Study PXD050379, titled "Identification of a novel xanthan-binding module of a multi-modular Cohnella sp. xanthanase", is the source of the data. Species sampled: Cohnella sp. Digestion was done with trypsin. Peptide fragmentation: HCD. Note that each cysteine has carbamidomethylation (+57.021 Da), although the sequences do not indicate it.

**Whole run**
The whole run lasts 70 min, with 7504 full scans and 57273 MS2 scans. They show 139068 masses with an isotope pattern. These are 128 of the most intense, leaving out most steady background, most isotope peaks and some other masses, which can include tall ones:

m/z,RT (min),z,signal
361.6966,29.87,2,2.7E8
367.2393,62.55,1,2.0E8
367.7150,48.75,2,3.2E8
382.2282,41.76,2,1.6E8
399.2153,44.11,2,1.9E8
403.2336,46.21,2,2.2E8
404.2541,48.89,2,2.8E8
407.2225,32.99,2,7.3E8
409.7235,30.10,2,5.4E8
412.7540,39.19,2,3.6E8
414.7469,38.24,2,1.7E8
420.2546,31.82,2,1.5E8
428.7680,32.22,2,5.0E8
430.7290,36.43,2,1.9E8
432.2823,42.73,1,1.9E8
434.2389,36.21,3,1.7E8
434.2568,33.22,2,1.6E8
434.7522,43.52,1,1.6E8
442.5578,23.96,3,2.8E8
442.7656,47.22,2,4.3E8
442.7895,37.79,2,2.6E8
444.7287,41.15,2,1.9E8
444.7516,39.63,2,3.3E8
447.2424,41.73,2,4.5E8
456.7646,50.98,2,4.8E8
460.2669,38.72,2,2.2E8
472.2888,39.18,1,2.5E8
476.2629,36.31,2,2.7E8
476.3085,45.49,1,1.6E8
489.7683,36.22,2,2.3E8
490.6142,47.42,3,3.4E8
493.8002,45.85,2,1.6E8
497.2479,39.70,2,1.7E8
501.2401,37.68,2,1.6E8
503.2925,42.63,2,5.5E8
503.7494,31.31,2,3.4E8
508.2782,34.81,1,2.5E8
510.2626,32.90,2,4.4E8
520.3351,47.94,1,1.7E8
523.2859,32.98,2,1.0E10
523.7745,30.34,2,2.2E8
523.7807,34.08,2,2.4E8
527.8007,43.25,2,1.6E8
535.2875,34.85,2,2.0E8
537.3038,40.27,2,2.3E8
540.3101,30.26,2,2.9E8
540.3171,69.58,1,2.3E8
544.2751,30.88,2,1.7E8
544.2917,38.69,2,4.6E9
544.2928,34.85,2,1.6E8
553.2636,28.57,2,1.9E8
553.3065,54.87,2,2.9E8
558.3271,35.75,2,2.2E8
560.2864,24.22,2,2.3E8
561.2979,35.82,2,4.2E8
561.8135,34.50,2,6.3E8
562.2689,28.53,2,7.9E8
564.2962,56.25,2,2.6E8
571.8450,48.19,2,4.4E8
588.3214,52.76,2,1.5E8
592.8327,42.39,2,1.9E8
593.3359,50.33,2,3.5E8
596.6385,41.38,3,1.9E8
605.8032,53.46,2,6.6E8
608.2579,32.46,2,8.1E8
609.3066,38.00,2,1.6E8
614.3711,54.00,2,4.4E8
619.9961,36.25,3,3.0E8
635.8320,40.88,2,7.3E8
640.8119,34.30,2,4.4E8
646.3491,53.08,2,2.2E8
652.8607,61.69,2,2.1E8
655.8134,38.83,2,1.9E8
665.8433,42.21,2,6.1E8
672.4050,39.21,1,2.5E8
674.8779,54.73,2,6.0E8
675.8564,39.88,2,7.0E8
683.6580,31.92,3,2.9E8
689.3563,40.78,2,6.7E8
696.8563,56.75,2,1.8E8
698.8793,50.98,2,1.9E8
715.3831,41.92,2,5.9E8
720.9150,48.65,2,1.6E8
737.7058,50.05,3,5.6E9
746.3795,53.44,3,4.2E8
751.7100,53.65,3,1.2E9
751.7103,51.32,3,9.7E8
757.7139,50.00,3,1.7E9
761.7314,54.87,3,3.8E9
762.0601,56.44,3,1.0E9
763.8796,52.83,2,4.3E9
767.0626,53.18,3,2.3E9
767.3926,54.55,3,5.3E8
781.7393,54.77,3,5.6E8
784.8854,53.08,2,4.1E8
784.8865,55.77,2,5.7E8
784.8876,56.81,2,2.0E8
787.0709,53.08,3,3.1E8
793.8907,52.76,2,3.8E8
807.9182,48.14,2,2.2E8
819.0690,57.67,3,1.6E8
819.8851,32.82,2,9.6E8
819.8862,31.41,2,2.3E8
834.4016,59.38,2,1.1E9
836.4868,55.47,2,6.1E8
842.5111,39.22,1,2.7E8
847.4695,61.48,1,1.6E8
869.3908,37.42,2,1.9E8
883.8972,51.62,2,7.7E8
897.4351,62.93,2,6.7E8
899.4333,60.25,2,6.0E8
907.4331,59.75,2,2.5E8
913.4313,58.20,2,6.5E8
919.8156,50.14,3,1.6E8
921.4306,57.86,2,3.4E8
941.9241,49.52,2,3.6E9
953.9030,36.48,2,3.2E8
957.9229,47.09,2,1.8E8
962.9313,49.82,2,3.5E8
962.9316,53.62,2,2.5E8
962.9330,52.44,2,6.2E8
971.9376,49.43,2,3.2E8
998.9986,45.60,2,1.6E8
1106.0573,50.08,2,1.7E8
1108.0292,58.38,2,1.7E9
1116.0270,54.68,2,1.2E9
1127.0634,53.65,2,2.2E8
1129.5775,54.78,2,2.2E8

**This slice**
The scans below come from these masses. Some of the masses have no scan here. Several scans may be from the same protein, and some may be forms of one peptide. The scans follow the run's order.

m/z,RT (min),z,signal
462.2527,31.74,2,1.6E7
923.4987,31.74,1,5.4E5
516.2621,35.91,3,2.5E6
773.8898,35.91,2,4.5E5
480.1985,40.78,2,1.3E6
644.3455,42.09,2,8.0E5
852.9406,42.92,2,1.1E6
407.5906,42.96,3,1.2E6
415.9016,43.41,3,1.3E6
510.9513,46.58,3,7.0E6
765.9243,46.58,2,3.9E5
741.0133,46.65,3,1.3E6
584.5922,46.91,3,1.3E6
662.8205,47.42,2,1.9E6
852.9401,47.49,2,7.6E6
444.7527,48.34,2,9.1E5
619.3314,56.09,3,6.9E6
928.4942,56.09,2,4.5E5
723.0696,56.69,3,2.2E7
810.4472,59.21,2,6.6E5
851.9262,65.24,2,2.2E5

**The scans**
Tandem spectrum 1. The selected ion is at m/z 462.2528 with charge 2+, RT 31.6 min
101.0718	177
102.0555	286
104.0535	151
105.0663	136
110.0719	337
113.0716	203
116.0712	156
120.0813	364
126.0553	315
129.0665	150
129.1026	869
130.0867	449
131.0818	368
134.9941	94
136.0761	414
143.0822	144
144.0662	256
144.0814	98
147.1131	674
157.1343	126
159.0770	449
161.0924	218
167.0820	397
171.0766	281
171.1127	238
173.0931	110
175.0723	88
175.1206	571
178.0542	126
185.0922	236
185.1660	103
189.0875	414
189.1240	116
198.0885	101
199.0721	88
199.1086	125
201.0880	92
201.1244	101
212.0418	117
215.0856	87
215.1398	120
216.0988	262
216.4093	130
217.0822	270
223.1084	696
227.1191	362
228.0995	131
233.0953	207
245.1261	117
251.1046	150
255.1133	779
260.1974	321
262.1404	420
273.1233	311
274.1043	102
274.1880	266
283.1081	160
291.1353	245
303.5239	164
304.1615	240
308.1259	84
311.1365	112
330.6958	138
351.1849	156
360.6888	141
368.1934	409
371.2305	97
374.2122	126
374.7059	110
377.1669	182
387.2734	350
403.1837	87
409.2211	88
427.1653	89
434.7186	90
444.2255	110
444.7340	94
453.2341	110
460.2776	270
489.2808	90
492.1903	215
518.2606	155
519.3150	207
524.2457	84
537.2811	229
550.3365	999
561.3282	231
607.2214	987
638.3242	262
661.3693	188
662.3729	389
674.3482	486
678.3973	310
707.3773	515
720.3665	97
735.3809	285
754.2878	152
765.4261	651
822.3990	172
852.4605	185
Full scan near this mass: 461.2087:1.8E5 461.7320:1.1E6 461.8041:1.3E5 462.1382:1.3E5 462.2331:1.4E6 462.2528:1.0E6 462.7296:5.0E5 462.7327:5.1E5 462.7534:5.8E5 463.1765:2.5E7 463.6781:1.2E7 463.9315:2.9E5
Best hit: ASSQYIVR 0.99
Source protein: Large ribosomal subunit protein uL2 (rplB, A0ABT6T984, Cohnella hashimotonis)
Peak assignments: 101.0718: immonium Q, 131.0818: a2, 136.0761: immonium Y, 159.0770: b2, 175.1206: y1, 228.0995: b3-18, 274.1880: y2, 374.2122: y6-18^2, 374.7059: y6-17^2, 387.2734: y3, 550.3365: y4, 661.3693: y5-17, 678.3973: y5, 765.4261: y6, 852.4605: y7

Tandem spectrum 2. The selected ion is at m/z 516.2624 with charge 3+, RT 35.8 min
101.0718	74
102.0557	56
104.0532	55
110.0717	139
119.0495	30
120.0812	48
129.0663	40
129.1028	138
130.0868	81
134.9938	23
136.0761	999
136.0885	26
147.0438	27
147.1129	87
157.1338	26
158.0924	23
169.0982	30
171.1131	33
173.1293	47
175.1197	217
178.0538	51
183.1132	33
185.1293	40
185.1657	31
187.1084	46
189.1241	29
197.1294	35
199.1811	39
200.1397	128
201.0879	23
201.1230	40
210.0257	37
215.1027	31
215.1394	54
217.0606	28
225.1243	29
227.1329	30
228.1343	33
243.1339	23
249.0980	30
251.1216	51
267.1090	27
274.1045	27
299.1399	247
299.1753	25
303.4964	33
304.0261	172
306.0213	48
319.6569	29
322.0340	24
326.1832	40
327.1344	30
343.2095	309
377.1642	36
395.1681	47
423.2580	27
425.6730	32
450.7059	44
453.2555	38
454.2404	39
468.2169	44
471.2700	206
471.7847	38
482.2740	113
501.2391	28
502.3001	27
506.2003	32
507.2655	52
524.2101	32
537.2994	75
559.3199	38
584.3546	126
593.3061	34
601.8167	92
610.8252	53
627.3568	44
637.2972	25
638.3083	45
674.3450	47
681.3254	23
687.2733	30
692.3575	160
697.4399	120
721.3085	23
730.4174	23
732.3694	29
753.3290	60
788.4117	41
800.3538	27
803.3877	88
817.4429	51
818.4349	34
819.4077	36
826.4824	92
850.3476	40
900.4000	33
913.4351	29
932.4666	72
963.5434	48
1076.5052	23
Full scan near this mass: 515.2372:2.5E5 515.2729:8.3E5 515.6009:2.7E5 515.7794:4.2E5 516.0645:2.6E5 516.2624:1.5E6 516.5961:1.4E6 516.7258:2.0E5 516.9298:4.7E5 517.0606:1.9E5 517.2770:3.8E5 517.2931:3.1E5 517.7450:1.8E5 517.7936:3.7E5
Best hit: YYEQHELIQPAR 0.99
Source protein: MerR family glutamine synthetase transcriptional repressor (DFP98_10979, A0A3D9JTT4, Cohnella phaseoli)
Peak assignments: 101.0718: immonium Q, 102.0557: immonium E, 110.0717: immonium H, 136.0761: immonium Y, 158.0924: y1-17, 169.0982: internal PA, 175.1197: y1, 215.1394: internal EL-28, 225.1243: internal EL-18, 243.1339: internal EL, 249.0980: internal HE-18, 267.1090: internal HE, 299.1399: a2, 326.1832: y3-17, 327.1344: b2, 343.2095: y3, 395.1681: internal EQH, 425.6730: b6^2, 453.2555: y4-18, 454.2404: y4-17, 471.2700: y4, 482.2740: y8^2, 524.2101: internal EQHE, 537.2994: y9-18^2, 584.3546: y5, 601.8167: y10-18^2, 610.8252: y10^2, 692.3575: y11^2, 697.4399: y6, 826.4824: y7, 850.3476: b6, 963.5434: y8, 1076.5052: b8

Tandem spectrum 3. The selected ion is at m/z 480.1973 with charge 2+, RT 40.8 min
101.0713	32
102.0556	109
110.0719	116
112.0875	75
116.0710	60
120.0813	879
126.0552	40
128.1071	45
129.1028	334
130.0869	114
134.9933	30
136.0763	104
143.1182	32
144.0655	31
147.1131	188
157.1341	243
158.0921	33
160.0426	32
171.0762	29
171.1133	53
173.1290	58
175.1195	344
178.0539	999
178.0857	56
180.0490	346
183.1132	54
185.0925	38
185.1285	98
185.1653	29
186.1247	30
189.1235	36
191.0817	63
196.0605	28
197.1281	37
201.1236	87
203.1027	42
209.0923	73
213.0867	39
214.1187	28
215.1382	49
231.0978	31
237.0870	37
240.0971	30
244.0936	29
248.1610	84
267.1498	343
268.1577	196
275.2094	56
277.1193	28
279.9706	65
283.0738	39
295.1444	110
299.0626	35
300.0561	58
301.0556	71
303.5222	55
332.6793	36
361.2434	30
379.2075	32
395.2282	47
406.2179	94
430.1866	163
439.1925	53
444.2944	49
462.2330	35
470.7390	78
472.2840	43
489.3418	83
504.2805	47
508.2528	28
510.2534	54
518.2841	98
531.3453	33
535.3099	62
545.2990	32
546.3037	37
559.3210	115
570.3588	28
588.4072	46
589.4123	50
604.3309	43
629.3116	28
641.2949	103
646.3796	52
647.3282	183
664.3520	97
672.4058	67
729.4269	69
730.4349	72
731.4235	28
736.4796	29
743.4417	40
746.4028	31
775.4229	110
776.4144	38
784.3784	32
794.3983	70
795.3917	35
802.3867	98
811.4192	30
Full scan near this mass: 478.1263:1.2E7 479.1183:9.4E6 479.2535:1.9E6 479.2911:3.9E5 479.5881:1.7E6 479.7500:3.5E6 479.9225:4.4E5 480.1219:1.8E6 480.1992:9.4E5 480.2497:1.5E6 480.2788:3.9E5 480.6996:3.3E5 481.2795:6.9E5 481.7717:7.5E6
Best hit: unknown

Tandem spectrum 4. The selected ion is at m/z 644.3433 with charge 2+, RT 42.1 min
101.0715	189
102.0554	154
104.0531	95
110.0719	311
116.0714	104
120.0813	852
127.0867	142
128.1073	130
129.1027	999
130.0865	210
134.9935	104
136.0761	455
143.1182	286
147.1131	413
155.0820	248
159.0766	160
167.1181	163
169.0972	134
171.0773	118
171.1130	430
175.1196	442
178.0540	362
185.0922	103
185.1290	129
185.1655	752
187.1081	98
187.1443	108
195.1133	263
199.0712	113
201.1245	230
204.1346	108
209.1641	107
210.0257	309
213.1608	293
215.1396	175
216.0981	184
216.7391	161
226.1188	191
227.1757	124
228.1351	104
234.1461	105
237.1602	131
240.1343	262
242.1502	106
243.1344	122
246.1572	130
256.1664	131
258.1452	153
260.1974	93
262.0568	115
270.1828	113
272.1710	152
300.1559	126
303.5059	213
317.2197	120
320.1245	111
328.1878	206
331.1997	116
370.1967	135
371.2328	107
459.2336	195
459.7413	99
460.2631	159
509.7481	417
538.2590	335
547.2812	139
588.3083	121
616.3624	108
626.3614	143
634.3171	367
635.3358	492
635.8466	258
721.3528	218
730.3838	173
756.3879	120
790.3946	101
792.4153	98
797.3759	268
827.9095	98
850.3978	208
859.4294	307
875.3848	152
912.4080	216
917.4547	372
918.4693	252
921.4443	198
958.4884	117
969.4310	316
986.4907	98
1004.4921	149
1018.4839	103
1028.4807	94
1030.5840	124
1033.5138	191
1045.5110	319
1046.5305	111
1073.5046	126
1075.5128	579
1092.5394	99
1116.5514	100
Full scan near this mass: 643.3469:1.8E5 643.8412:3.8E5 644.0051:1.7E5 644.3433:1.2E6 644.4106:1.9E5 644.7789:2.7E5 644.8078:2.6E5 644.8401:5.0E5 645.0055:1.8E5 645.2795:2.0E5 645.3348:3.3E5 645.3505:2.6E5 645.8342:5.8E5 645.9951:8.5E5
Best hit: GLASVEENIQAR isolated at M+1 0.85
Source protein: ABC transporter substrate-binding protein (KB449_03590, A0ABT6TB83, Cohnella hashimotonis)
Peak assignments: 101.0715: immonium Q, 102.0554: immonium E, 143.1182: a2, 171.1130: b2, 175.1196: y1, 242.1502: b3, 246.1572: y2, 635.3358: p-17^2, 730.3838: y6, 859.4294: y7, 958.4884: y8, 1116.5514: y10

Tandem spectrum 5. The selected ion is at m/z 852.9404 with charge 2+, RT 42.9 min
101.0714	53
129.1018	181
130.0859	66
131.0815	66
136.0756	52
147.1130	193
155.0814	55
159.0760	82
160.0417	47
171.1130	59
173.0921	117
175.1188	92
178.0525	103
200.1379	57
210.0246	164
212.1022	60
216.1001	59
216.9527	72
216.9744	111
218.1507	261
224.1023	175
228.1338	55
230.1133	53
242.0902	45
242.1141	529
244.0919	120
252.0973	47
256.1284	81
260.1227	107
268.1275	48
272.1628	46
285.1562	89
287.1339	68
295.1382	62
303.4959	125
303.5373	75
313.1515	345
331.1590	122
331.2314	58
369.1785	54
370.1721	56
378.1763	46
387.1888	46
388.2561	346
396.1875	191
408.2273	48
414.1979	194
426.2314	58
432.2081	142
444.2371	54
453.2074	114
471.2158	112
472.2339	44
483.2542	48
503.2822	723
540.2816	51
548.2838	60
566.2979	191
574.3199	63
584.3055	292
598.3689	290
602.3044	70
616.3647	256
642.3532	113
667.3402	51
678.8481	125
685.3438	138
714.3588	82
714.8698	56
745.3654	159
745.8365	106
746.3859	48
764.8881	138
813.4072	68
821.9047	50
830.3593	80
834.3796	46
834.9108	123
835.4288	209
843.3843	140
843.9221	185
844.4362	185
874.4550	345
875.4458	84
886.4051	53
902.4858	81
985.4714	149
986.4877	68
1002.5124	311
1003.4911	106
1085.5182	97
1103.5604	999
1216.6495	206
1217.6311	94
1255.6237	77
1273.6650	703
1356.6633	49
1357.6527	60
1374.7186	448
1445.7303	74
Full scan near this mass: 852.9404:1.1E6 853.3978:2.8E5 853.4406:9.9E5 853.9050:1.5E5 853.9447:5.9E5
Best hit: GTTATGLTEQELDGIAK 0.90; or GTTATGLTQEELDGIAK 0.05
These differ by one swap of neighbours.
Source protein: Cytochrome c oxidase subunit 2 (coxB, A0ABT6TNS7, Cohnella hashimotonis)
Peak assignments for the first candidate: 101.0714: immonium Q, 129.1018: y1-18, 130.0859: y1-17, 131.0815: a2, 147.1130: y1, 155.0814: internal TA-18, 159.0760: b2, 171.1130: internal GL, 173.0921: internal TA, 200.1379: y2-18, 212.1022: internal ATG-18, 218.1507: y2, 230.1133: internal ATG, 242.1141: b3-18, 260.1227: b3, 272.1628: internal TGL, 313.1515: b4-18, 331.1590: b4, 331.2314: y3, 388.2561: y4, 414.1979: b5-18, 432.2081: b5, 471.2158: b6-18, 503.2822: y5, 574.3199: a7, 584.3055: b7-18, 602.3044: b7, 616.3647: y6, 678.8481: y13-18^2, 685.3438: b8-18, 714.8698: y14-17^2, 764.8881: y15-18^2, 843.9221: p-18^2, 844.4362: p-17^2, 985.4714: y9-17, 1002.5124: y9, 1103.5604: y10, 1216.6495: y11, 1273.6650: y12, 1374.7186: y13, 1445.7303: y14

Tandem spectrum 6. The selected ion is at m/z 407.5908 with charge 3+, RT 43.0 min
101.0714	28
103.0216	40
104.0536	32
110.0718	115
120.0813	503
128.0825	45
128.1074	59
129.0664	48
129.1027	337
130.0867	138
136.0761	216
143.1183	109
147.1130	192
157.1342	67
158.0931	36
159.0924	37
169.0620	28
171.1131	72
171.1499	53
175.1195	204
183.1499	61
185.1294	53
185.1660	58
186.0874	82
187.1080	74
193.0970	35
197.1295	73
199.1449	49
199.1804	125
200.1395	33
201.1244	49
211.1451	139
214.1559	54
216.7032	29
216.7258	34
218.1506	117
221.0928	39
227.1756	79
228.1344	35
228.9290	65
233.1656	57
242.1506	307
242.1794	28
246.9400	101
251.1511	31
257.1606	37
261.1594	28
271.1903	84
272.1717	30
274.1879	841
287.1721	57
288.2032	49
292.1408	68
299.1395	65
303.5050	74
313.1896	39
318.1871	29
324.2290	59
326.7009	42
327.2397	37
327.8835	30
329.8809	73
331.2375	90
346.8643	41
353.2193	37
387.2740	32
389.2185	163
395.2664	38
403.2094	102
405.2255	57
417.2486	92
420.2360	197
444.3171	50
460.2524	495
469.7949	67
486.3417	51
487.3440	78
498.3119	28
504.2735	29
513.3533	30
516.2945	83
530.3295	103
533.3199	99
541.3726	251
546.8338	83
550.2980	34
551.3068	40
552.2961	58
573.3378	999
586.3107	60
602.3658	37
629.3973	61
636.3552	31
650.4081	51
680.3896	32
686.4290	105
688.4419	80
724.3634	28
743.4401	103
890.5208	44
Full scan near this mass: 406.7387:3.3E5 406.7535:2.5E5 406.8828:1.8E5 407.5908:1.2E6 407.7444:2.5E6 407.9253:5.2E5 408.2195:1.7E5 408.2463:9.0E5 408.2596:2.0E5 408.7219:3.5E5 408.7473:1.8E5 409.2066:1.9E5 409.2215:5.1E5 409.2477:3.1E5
Best hit: KPGHIFPLIAK 0.99
Source protein: Riboflavin biosynthesis protein RibBA (ribBA, A0ABT6TF39, Cohnella hashimotonis)
Peak assignments: 110.0718: immonium H, 120.0813: immonium F, 129.1027: y1-18, 130.0867: y1-17, 147.1130: y1, 200.1395: y2-18, 201.1244: y2-17, 218.1506: y2, 271.1903: y5^2, 292.1408: internal PGH, 324.2290: internal PLI, 331.2375: y3, 395.2664: internal PLIA, 403.2094: b4-17, 405.2255: internal PGHI, 420.2360: b4, 444.3171: y4, 469.7949: y8^2, 498.3119: y9^2, 516.2945: b5-17, 533.3199: b5, 541.3726: y5, 546.8338: y10^2, 552.2961: internal PGHIF, 680.3896: b6, 688.4419: y6, 890.5208: b8

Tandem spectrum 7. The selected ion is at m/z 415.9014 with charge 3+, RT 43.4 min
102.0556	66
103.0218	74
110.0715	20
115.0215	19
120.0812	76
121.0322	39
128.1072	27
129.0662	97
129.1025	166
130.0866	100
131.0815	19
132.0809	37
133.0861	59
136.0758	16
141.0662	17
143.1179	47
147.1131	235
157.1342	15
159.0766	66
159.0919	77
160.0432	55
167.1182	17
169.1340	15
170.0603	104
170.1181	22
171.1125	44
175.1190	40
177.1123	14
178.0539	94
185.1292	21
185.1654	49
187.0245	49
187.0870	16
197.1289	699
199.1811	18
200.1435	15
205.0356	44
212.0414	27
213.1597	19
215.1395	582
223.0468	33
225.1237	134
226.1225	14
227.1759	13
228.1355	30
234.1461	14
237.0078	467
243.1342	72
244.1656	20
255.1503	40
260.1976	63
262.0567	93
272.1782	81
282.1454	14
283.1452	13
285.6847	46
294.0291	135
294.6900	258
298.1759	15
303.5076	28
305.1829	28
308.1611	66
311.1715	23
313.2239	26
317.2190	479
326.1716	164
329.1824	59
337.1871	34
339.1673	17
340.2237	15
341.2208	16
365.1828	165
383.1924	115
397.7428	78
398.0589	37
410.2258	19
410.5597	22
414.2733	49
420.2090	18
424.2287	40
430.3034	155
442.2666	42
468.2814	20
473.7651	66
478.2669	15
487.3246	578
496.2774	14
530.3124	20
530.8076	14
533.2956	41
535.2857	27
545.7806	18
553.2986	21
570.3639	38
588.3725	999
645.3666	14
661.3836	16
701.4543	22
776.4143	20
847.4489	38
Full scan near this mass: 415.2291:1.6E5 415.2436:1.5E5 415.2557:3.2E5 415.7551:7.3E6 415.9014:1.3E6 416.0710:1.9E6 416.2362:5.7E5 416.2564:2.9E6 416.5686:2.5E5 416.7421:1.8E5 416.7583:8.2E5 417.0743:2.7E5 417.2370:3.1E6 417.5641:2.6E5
Best hit: WIVADKLDASK 0.90
Source protein: Peptide chain release factor 3 (prfC, A0ABT6TLQ7, Cohnella hashimotonis)
Peak assignments: 129.1025: y1-18, 130.0866: y1-17, 147.1131: y1, 159.0919: immonium W, 234.1461: y2, 272.1782: a2, 305.1829: y3, 410.2258: p-17^3, 410.5597: p-17^3+i, 420.2090: y4, 424.2287: y8^2, 473.7651: y9^2, 530.3124: y10^2, 533.2956: y5, 661.3836: y6, 776.4143: y7, 847.4489: y8

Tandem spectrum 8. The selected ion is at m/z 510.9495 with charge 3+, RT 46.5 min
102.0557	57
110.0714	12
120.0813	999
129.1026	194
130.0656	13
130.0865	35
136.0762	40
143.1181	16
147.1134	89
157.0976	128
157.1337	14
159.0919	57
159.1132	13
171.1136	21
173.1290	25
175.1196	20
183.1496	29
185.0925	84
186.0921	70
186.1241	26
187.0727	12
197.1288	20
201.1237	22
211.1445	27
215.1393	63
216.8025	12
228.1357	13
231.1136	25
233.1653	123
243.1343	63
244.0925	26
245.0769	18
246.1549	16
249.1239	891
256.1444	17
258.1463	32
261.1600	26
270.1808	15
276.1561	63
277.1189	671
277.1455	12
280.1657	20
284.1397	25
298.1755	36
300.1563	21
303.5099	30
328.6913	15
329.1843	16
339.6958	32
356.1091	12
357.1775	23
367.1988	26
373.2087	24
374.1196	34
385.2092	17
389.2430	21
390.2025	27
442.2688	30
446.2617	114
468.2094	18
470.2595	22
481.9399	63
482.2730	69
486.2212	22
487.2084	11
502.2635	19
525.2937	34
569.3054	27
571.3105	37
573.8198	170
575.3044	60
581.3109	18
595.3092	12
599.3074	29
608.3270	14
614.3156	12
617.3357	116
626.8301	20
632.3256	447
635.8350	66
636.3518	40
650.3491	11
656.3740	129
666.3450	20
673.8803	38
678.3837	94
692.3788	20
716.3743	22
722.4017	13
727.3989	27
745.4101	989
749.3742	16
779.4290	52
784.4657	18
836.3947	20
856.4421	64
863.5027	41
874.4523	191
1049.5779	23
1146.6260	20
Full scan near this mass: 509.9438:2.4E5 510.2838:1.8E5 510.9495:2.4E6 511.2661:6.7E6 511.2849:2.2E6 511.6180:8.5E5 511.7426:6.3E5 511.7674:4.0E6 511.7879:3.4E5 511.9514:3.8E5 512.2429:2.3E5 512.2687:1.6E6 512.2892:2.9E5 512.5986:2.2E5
Best hit: SPLSPWGKPTLGYK 0.90
Source protein: Large ribosomal subunit protein uL2 (rplB, A0ABT6T984, Cohnella hashimotonis)
Peak assignments: 129.1026: y1-18, 130.0865: y1-17, 136.0762: immonium Y, 147.1134: y1, 157.0976: a2, 159.0919: immonium W, 185.0925: b2, 270.1808: a3, 280.1657: b3-18, 298.1755: b3, 339.6958: y6^2, 367.1988: y3, 385.2092: b4, 481.9399: y13^3, 482.2730: y13^3+i, 525.2937: y9^2, 573.8198: y10^2, 608.3270: y11-18^2, 617.3357: y11^2, 673.8803: y12^2, 678.3837: y6, 722.4017: y13^2, 863.5027: y8, 1049.5779: y9, 1146.6260: y10
Probable second peptide in the scan: FELGEGLEK/2 at m/z 511.27, with 276.1561: y2, 277.1189: b2, 389.2430: y3, 390.2025: b3, 446.2617: y4, 575.3044: y5, 632.3256: y6, 745.4101: y7, 874.4523: y8

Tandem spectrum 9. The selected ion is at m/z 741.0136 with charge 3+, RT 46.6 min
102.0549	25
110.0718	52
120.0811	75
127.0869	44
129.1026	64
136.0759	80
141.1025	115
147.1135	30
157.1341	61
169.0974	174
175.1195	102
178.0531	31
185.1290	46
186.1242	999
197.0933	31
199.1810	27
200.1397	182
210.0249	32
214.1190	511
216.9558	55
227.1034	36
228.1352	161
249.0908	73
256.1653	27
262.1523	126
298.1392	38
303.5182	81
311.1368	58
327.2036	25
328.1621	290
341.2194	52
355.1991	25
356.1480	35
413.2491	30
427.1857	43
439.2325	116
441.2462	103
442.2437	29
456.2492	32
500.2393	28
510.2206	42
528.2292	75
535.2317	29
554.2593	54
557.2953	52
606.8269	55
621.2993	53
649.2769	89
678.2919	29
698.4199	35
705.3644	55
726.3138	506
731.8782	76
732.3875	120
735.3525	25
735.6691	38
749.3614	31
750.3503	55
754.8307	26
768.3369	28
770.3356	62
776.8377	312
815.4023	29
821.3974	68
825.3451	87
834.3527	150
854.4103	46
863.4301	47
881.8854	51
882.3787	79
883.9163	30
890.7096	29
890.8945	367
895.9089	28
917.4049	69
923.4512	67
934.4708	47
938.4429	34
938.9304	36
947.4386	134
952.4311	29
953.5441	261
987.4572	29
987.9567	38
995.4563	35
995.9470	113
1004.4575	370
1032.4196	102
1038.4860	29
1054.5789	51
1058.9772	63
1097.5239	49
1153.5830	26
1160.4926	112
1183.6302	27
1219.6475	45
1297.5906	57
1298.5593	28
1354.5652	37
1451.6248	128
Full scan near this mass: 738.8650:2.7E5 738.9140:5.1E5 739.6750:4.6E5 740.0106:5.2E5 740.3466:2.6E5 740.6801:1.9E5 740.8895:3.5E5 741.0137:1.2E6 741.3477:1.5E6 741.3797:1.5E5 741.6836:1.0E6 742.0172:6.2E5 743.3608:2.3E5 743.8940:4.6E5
Best hit: NVNILDTPGHQDFSEDTYR 0.99
Source protein: Peptide chain release factor 3 (prfC, A0ABT6TLQ7, Cohnella hashimotonis)
Peak assignments: 102.0549: immonium E, 110.0718: immonium H, 120.0811: immonium F, 136.0759: immonium Y, 175.1195: y1, 186.1242: a2, 197.0933: b2-17, 200.1397: internal NI-28, 214.1190: b2, 228.1352: internal NI, 311.1368: b3-17, 327.2036: internal VNI, 328.1621: b3, 341.2194: internal NIL, 413.2491: a4, 439.2325: y3, 441.2462: b4, 456.2492: internal NILD, 554.2593: y4, 649.2769: y10^2, 726.3138: y12^2, 770.3356: y6, 776.8377: y13^2, 825.3451: y14-18^2, 834.3527: y14^2, 881.8854: y15-18^2, 882.3787: y15-17^2, 890.8945: y15^2, 917.4049: y7, 938.9304: y16-17^2, 947.4386: y16^2, 995.4563: y17-18^2, 995.9470: y17-17^2, 1004.4575: y17^2, 1160.4926: y9, 1354.5652: y11, 1451.6248: y12

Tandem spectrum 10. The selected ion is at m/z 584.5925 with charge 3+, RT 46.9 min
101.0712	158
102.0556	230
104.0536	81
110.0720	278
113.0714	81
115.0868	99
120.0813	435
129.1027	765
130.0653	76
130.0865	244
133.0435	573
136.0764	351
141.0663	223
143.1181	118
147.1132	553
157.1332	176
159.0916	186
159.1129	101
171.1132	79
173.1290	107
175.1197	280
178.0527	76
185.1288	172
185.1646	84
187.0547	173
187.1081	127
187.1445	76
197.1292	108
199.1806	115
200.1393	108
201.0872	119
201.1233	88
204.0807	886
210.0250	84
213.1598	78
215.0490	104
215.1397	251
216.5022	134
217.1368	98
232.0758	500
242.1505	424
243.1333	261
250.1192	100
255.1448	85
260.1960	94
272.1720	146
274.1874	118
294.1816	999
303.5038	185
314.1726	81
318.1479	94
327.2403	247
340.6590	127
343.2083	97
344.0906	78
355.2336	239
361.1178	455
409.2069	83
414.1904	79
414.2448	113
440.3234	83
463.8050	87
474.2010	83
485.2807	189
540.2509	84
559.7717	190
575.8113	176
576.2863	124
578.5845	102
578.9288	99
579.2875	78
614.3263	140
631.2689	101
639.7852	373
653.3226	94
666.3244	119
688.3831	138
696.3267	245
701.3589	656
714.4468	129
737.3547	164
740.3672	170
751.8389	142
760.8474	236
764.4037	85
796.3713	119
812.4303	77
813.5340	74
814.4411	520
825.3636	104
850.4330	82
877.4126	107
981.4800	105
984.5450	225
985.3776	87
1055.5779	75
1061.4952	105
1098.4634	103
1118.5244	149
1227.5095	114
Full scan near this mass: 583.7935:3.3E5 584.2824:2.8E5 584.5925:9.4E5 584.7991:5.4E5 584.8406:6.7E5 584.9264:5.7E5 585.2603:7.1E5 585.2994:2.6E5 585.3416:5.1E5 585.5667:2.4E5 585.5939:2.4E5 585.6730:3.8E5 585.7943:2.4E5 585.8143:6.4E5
Best hit: CAELCGPSHALM(+15.99)DFK 0.99
Source protein: Cytochrome c oxidase subunit 2 (coxB, A0ABT6TNS7, Cohnella hashimotonis)
Peak assignments: 102.0556: immonium E, 104.0536: immonium M, 110.0720: immonium H, 120.0813: immonium F, 129.1027: y1-18, 130.0865: y1-17, 133.0435: a1, 147.1132: y1, 204.0807: a2, 232.0758: b2, 294.1816: y2, 314.1726: internal AEL, 361.1178: b3, 409.2069: y3, 474.2010: b4, 559.7717: y10^2, 578.5845: p-18^3, 631.2689: y11-17^2, 639.7852: y11^2, 696.3267: y12^2, 740.3672: y6, 751.8389: y13-18^2, 760.8474: y13^2, 796.3713: y14^2, 877.4126: y7, 1061.4952: y9, 1118.5244: y10

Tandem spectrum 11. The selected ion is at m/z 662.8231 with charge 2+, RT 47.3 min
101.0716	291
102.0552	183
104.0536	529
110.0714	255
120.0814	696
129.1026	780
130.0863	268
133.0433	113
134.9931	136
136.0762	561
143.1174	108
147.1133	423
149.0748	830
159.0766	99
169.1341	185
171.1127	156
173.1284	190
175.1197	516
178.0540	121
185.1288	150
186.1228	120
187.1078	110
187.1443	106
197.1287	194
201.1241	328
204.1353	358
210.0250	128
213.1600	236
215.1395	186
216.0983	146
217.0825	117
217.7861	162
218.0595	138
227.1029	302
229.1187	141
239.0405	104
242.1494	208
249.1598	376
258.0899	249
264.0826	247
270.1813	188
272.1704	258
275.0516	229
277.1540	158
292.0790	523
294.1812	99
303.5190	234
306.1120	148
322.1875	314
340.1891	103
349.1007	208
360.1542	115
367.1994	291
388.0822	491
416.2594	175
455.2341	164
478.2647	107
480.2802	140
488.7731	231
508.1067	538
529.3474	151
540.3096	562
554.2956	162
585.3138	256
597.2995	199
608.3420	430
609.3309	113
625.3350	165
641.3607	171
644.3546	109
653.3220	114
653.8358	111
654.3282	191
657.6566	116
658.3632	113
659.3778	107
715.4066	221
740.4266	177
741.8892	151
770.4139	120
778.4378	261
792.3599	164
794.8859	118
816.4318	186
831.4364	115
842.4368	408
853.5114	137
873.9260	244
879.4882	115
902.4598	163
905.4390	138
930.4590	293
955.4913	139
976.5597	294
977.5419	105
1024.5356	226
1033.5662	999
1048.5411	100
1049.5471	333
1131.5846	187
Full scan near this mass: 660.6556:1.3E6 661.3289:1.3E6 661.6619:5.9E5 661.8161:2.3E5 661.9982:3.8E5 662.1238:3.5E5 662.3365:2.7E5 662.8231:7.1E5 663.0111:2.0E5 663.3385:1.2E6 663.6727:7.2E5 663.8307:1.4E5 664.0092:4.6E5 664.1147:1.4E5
Best hit: MCGPTGIGALYGK 0.99
Source protein: Cysteine desulfurase (KB449_07410, A0ABT6TD93, Cohnella hashimotonis)
Peak assignments: 104.0536: immonium M, 129.1026: y1-18, 130.0863: y1-17, 133.0433: immonium C(cam), 136.0762: immonium Y, 147.1133: y1, 186.1228: y2-18, 187.1078: y2-17, 204.1353: y2, 242.1494: internal IGA, 264.0826: a2, 292.0790: b2, 349.1007: b3, 367.1994: y3, 480.2802: y4, 488.7731: y10^2, 597.2995: y12^2, 608.3420: y6, 778.4378: y8, 879.4882: y9, 976.5597: y10, 1033.5662: y11

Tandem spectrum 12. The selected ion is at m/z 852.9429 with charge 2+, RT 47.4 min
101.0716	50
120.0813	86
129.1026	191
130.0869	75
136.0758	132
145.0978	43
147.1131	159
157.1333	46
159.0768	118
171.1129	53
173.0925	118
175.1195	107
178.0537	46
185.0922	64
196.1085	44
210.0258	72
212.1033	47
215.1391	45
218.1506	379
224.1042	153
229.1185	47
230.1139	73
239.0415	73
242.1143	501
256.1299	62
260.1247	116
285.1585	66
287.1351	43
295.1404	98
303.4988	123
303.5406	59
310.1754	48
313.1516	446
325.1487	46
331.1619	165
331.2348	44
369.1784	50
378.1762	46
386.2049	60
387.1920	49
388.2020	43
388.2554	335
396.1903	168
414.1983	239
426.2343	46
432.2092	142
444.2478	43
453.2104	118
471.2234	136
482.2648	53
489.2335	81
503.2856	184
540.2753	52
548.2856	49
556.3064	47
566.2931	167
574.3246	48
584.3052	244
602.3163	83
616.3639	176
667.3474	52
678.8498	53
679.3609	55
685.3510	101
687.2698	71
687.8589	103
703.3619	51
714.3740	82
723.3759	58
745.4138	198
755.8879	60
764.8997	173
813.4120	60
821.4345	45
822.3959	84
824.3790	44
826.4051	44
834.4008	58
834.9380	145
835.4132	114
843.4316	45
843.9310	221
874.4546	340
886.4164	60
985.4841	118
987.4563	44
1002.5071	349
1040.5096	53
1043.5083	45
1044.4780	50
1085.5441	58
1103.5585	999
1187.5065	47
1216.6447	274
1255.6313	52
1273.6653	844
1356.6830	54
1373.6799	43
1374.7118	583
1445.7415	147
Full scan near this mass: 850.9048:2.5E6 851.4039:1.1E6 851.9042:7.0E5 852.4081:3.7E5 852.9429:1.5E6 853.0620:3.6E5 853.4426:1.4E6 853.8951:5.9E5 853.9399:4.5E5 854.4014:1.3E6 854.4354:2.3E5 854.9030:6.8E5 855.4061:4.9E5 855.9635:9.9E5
The same precursor as scan 5, but 5 min later. Recurring here: that scan's y5, y6, y9, y10, y11, y12, y13 and y14.
Best hit: GTTATGLTEQELDGIAK 0.80; or GTTATGLTQEELDGIAK 0.15
These differ by one swap of neighbours.
Source protein: Cytochrome c oxidase subunit 2 (coxB, A0ABT6TNS7, Cohnella hashimotonis), if the peptide is right
Peak assignments for the first candidate: 101.0716: immonium Q, 129.1026: y1-18, 130.0869: y1-17, 145.0978: internal TA-28, 147.1131: y1, 159.0768: b2, 171.1129: internal GL, 173.0925: internal TA, 212.1033: internal ATG-18, 215.1391: internal LT, 218.1506: y2, 229.1185: internal LD, 230.1139: internal ATG, 242.1143: b3-18, 260.1247: b3, 313.1516: b4-18, 331.1619: b4, 331.2348: y3, 388.2554: y4, 414.1983: b5-18, 432.2092: b5, 471.2234: b6-18, 489.2335: b6, 503.2856: y5, 574.3246: a7, 584.3052: b7-18, 602.3163: b7, 616.3639: y6, 678.8498: y13-18^2, 685.3510: b8-18, 687.8589: y13^2, 703.3619: b8, 714.3740: y14-18^2, 723.3759: y14^2, 745.4138: y7, 764.8997: y15-18^2, 843.9310: p-18^2, 985.4841: y9-17, 1002.5071: y9, 1085.5441: y10-18, 1103.5585: y10, 1216.6447: y11, 1273.6653: y12, 1374.7118: y13, 1445.7415: y14

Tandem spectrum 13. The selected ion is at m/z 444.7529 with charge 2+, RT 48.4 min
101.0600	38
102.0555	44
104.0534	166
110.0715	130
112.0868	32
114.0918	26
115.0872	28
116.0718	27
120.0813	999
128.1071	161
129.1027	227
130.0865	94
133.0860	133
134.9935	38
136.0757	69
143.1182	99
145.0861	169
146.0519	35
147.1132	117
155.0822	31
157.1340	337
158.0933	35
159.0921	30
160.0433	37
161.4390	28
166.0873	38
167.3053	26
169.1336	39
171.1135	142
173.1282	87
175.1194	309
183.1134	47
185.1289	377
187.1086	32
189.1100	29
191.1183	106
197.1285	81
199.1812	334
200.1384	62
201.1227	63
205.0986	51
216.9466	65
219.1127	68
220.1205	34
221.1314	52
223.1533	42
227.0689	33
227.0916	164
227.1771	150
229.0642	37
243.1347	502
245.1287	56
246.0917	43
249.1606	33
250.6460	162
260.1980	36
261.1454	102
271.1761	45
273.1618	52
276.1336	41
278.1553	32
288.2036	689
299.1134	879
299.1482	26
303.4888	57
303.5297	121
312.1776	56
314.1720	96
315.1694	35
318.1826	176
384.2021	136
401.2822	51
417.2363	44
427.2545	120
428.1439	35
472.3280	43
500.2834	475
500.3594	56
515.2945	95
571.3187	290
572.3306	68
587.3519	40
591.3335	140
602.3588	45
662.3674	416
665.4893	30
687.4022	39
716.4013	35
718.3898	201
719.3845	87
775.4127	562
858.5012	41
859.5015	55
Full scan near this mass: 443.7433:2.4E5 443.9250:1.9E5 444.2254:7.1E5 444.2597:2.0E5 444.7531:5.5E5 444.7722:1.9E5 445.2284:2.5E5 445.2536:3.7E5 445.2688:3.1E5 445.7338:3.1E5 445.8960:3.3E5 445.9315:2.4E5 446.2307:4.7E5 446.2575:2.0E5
Best hit: LGFAPDLR 0.98
Source protein: Riboflavin biosynthesis protein RibBA (ribBA, A0ABT6TF39, Cohnella hashimotonis)
Peak assignments: 112.0868: immonium R-17, 120.0813: immonium F, 143.1182: a2, 158.0933: y1-17, 171.1135: b2, 175.1194: y1, 250.6460: y4^2, 271.1761: y2-17, 276.1336: internal GFA, 288.2036: y2, 318.1826: b3, 500.2834: y4, 571.3187: y5, 718.3898: y6, 775.4127: y7

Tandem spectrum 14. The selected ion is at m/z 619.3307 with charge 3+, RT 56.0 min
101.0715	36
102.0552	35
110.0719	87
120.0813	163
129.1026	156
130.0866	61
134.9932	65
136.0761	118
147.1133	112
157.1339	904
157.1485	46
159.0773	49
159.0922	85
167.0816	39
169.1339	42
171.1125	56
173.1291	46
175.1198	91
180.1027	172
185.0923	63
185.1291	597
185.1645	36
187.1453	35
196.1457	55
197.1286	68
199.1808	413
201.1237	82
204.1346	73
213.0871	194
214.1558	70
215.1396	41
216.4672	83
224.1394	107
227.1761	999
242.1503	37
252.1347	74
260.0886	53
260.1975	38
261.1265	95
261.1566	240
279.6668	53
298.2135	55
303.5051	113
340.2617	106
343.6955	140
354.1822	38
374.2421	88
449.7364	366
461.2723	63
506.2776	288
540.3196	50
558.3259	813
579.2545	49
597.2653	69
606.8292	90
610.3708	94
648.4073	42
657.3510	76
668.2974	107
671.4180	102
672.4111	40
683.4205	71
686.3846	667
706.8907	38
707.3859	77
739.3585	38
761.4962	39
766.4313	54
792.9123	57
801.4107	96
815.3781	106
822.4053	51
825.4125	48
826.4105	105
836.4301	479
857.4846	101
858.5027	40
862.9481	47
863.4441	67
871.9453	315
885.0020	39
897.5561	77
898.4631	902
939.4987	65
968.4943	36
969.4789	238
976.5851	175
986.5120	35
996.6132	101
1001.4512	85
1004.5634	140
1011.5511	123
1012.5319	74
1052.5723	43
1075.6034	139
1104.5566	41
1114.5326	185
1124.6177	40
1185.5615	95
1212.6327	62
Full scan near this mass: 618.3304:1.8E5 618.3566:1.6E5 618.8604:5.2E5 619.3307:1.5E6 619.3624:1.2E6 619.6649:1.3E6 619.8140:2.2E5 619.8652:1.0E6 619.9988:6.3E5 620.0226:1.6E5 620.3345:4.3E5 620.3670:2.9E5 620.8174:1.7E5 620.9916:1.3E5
Best hit: LASGDVTHAFWIPSIGGK 0.99
Source protein: Cytochrome c oxidase subunit 2 (coxB, A0ABT6TNS7, Cohnella hashimotonis)
Peak assignments: 110.0719: immonium H, 120.0813: immonium F, 129.1026: y1-18, 130.0866: y1-17, 147.1133: y1, 157.1339: a2, 159.0922: immonium W, 185.1291: b2, 204.1346: y2, 260.0886: internal SGD, 261.1566: y3, 279.6668: y6^2, 374.2421: y4, 461.2723: y5, 540.3196: y6-18, 558.3259: y6, 606.8292: y11^2, 657.3510: y12^2, 671.4180: y7, 706.8907: y13^2, 792.9123: y15^2, 836.4301: y16^2, 857.4846: y8, 862.9481: y17-18^2, 863.4441: y17-17^2, 871.9453: y17^2, 1004.5634: y9, 1075.6034: y10, 1185.5615: b11

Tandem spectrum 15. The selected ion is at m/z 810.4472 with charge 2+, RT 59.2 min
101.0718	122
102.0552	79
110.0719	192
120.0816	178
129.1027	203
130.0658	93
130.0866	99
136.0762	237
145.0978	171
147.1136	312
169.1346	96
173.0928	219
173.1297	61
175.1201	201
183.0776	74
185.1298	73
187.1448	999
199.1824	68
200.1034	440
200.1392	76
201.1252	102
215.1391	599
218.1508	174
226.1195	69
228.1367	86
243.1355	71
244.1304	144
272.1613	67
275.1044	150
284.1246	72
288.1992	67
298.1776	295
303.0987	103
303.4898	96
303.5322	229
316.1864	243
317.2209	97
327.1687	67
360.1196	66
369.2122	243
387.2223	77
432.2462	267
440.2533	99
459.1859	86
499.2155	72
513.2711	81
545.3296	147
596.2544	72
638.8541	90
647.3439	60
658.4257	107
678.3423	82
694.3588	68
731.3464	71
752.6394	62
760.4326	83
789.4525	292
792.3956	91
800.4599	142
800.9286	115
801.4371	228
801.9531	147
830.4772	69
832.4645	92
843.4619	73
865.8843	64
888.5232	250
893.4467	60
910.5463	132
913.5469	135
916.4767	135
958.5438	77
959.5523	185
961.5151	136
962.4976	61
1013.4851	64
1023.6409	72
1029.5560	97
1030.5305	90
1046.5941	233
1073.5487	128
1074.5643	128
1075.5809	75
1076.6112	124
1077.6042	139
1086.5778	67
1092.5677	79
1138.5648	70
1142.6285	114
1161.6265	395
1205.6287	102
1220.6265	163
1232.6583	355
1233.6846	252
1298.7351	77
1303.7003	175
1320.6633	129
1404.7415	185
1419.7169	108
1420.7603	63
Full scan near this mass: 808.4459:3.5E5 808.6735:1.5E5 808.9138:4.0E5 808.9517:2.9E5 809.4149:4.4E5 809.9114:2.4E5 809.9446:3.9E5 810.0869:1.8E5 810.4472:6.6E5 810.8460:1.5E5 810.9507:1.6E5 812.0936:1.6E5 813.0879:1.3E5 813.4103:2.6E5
Best hit: TLTAADSAVMLIDVAK isolated at M+1 0.99
Source protein: Peptide chain release factor 3 (prfC, A0ABT6TLQ7, Cohnella hashimotonis)
Peak assignments: 129.1027: y1-18, 130.0866: y1-17, 145.0978: internal TA-28, 147.1136: y1, 173.0928: internal TA, 187.1448: a2, 200.1392: y2-18, 201.1252: y2-17, 215.1391: b2, 218.1508: y2, 226.1195: internal TAA-18, 244.1304: internal TAA, 298.1776: b3-18, 316.1864: b3, 317.2209: y3, 369.2122: b4-18, 387.2223: b4, 432.2462: y4, 440.2533: b5-18, 545.3296: y5, 658.4257: y6, 694.3588: y14-17^2, 731.3464: b8, 789.4525: y7, 800.9286: p-18^2, 801.4371: p-17^2, 888.5232: y8, 959.5523: y9, 1029.5560: y10-17, 1046.5941: y10, 1074.5643: b11, 1161.6265: y11, 1232.6583: y12, 1303.7003: y13, 1404.7415: y14

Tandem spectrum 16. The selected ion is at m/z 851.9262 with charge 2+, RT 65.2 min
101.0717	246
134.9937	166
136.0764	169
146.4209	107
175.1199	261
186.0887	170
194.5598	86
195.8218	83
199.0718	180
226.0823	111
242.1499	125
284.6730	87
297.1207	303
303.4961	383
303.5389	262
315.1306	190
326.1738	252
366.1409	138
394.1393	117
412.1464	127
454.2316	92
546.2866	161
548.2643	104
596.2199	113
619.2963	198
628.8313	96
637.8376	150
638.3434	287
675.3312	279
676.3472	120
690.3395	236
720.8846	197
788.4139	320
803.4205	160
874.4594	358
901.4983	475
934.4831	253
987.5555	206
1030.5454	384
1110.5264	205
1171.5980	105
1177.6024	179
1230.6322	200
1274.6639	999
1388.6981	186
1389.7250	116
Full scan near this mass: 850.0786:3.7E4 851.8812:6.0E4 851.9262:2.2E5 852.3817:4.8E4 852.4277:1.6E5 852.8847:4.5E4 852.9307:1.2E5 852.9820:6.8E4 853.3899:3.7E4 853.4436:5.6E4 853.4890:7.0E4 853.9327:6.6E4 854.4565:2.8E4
Best hit: EGQNPFELLEEIER 0.90
Source protein: Peptide chain release factor 3 (prfC, A0ABT6TLQ7, Cohnella hashimotonis)
Peak assignments: 101.0717: immonium Q, 175.1199: y1, 186.0887: internal GQ, 297.1207: b3-18, 315.1306: b3, 412.1464: b4-17, 546.2866: y4, 628.8313: y10-18^2, 637.8376: y10^2, 675.3312: y5, 788.4139: y6, 901.4983: y7, 1030.5454: y8, 1177.6024: y9, 1274.6639: y10, 1388.6981: y11

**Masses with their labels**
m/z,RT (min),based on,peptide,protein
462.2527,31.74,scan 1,ASSQYIVR,rplB
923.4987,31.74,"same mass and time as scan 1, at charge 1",ASSQYIVR,rplB
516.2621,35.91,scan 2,YYEQHELIQPAR,MerR family glutamine synthetase transcriptional repressor (A0A3D9JTT4)
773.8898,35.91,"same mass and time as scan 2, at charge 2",YYEQHELIQPAR,MerR family glutamine synthetase transcriptional repressor (A0A3D9JTT4)
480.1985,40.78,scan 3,no label,-
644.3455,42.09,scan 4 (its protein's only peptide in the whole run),GLASVEENIQAR isolated at M+1,ABC transporter substrate-binding protein (A0ABT6TB83) (rests on one peptide)
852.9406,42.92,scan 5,GTTATGLTEQELDGIAK,coxB
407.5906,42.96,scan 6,KPGHIFPLIAK,ribBA
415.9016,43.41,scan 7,WIVADKLDASK,prfC
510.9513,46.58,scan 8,SPLSPWGKPTLGYK,rplB
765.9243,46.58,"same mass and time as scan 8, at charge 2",SPLSPWGKPTLGYK,rplB
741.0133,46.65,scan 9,NVNILDTPGHQDFSEDTYR,prfC
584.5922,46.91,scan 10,CAELCGPSHALM(+15.99)DFK,coxB
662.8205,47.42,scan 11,MCGPTGIGALYGK,Cysteine desulfurase (A0ABT6TD93)
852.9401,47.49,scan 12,GTTATGLTEQELDGIAK (uncertain),"coxB, if the peptide is right"
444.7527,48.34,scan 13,LGFAPDLR,ribBA
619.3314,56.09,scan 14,LASGDVTHAFWIPSIGGK,coxB
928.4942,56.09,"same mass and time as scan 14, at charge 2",LASGDVTHAFWIPSIGGK,coxB
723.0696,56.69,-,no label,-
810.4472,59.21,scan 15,TLTAADSAVMLIDVAK isolated at M+1,prfC
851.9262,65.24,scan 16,EGQNPFELLEEIER,prfC

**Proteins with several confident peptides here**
- Scans 1 and 8: 2 peptides of Large ribosomal subunit protein uL2 (rplB, A0ABT6T984, Cohnella hashimotonis). These scans cover residues 245-258 and 265-272 of its 275 residues.
- Scans 5, 10 and 14: 3 peptides of Cytochrome c oxidase subunit 2 (coxB, A0ABT6TNS7, Cohnella hashimotonis). These scans cover residues 166-183, 210-224 and 332-348 of its 357 residues. Scan 12 may belong here too.
- Scans 6 and 13: 2 peptides of Riboflavin biosynthesis protein RibBA (ribBA, A0ABT6TF39, Cohnella hashimotonis). These scans cover residues 125-135 and 326-333 of its 428 residues.
- Scans 7, 9, 15 and 16: 4 peptides of Peptide chain release factor 3 (prfC, A0ABT6TLQ7, Cohnella hashimotonis). These scans cover residues 86-120, 150-163 and 476-486 of its 528 residues.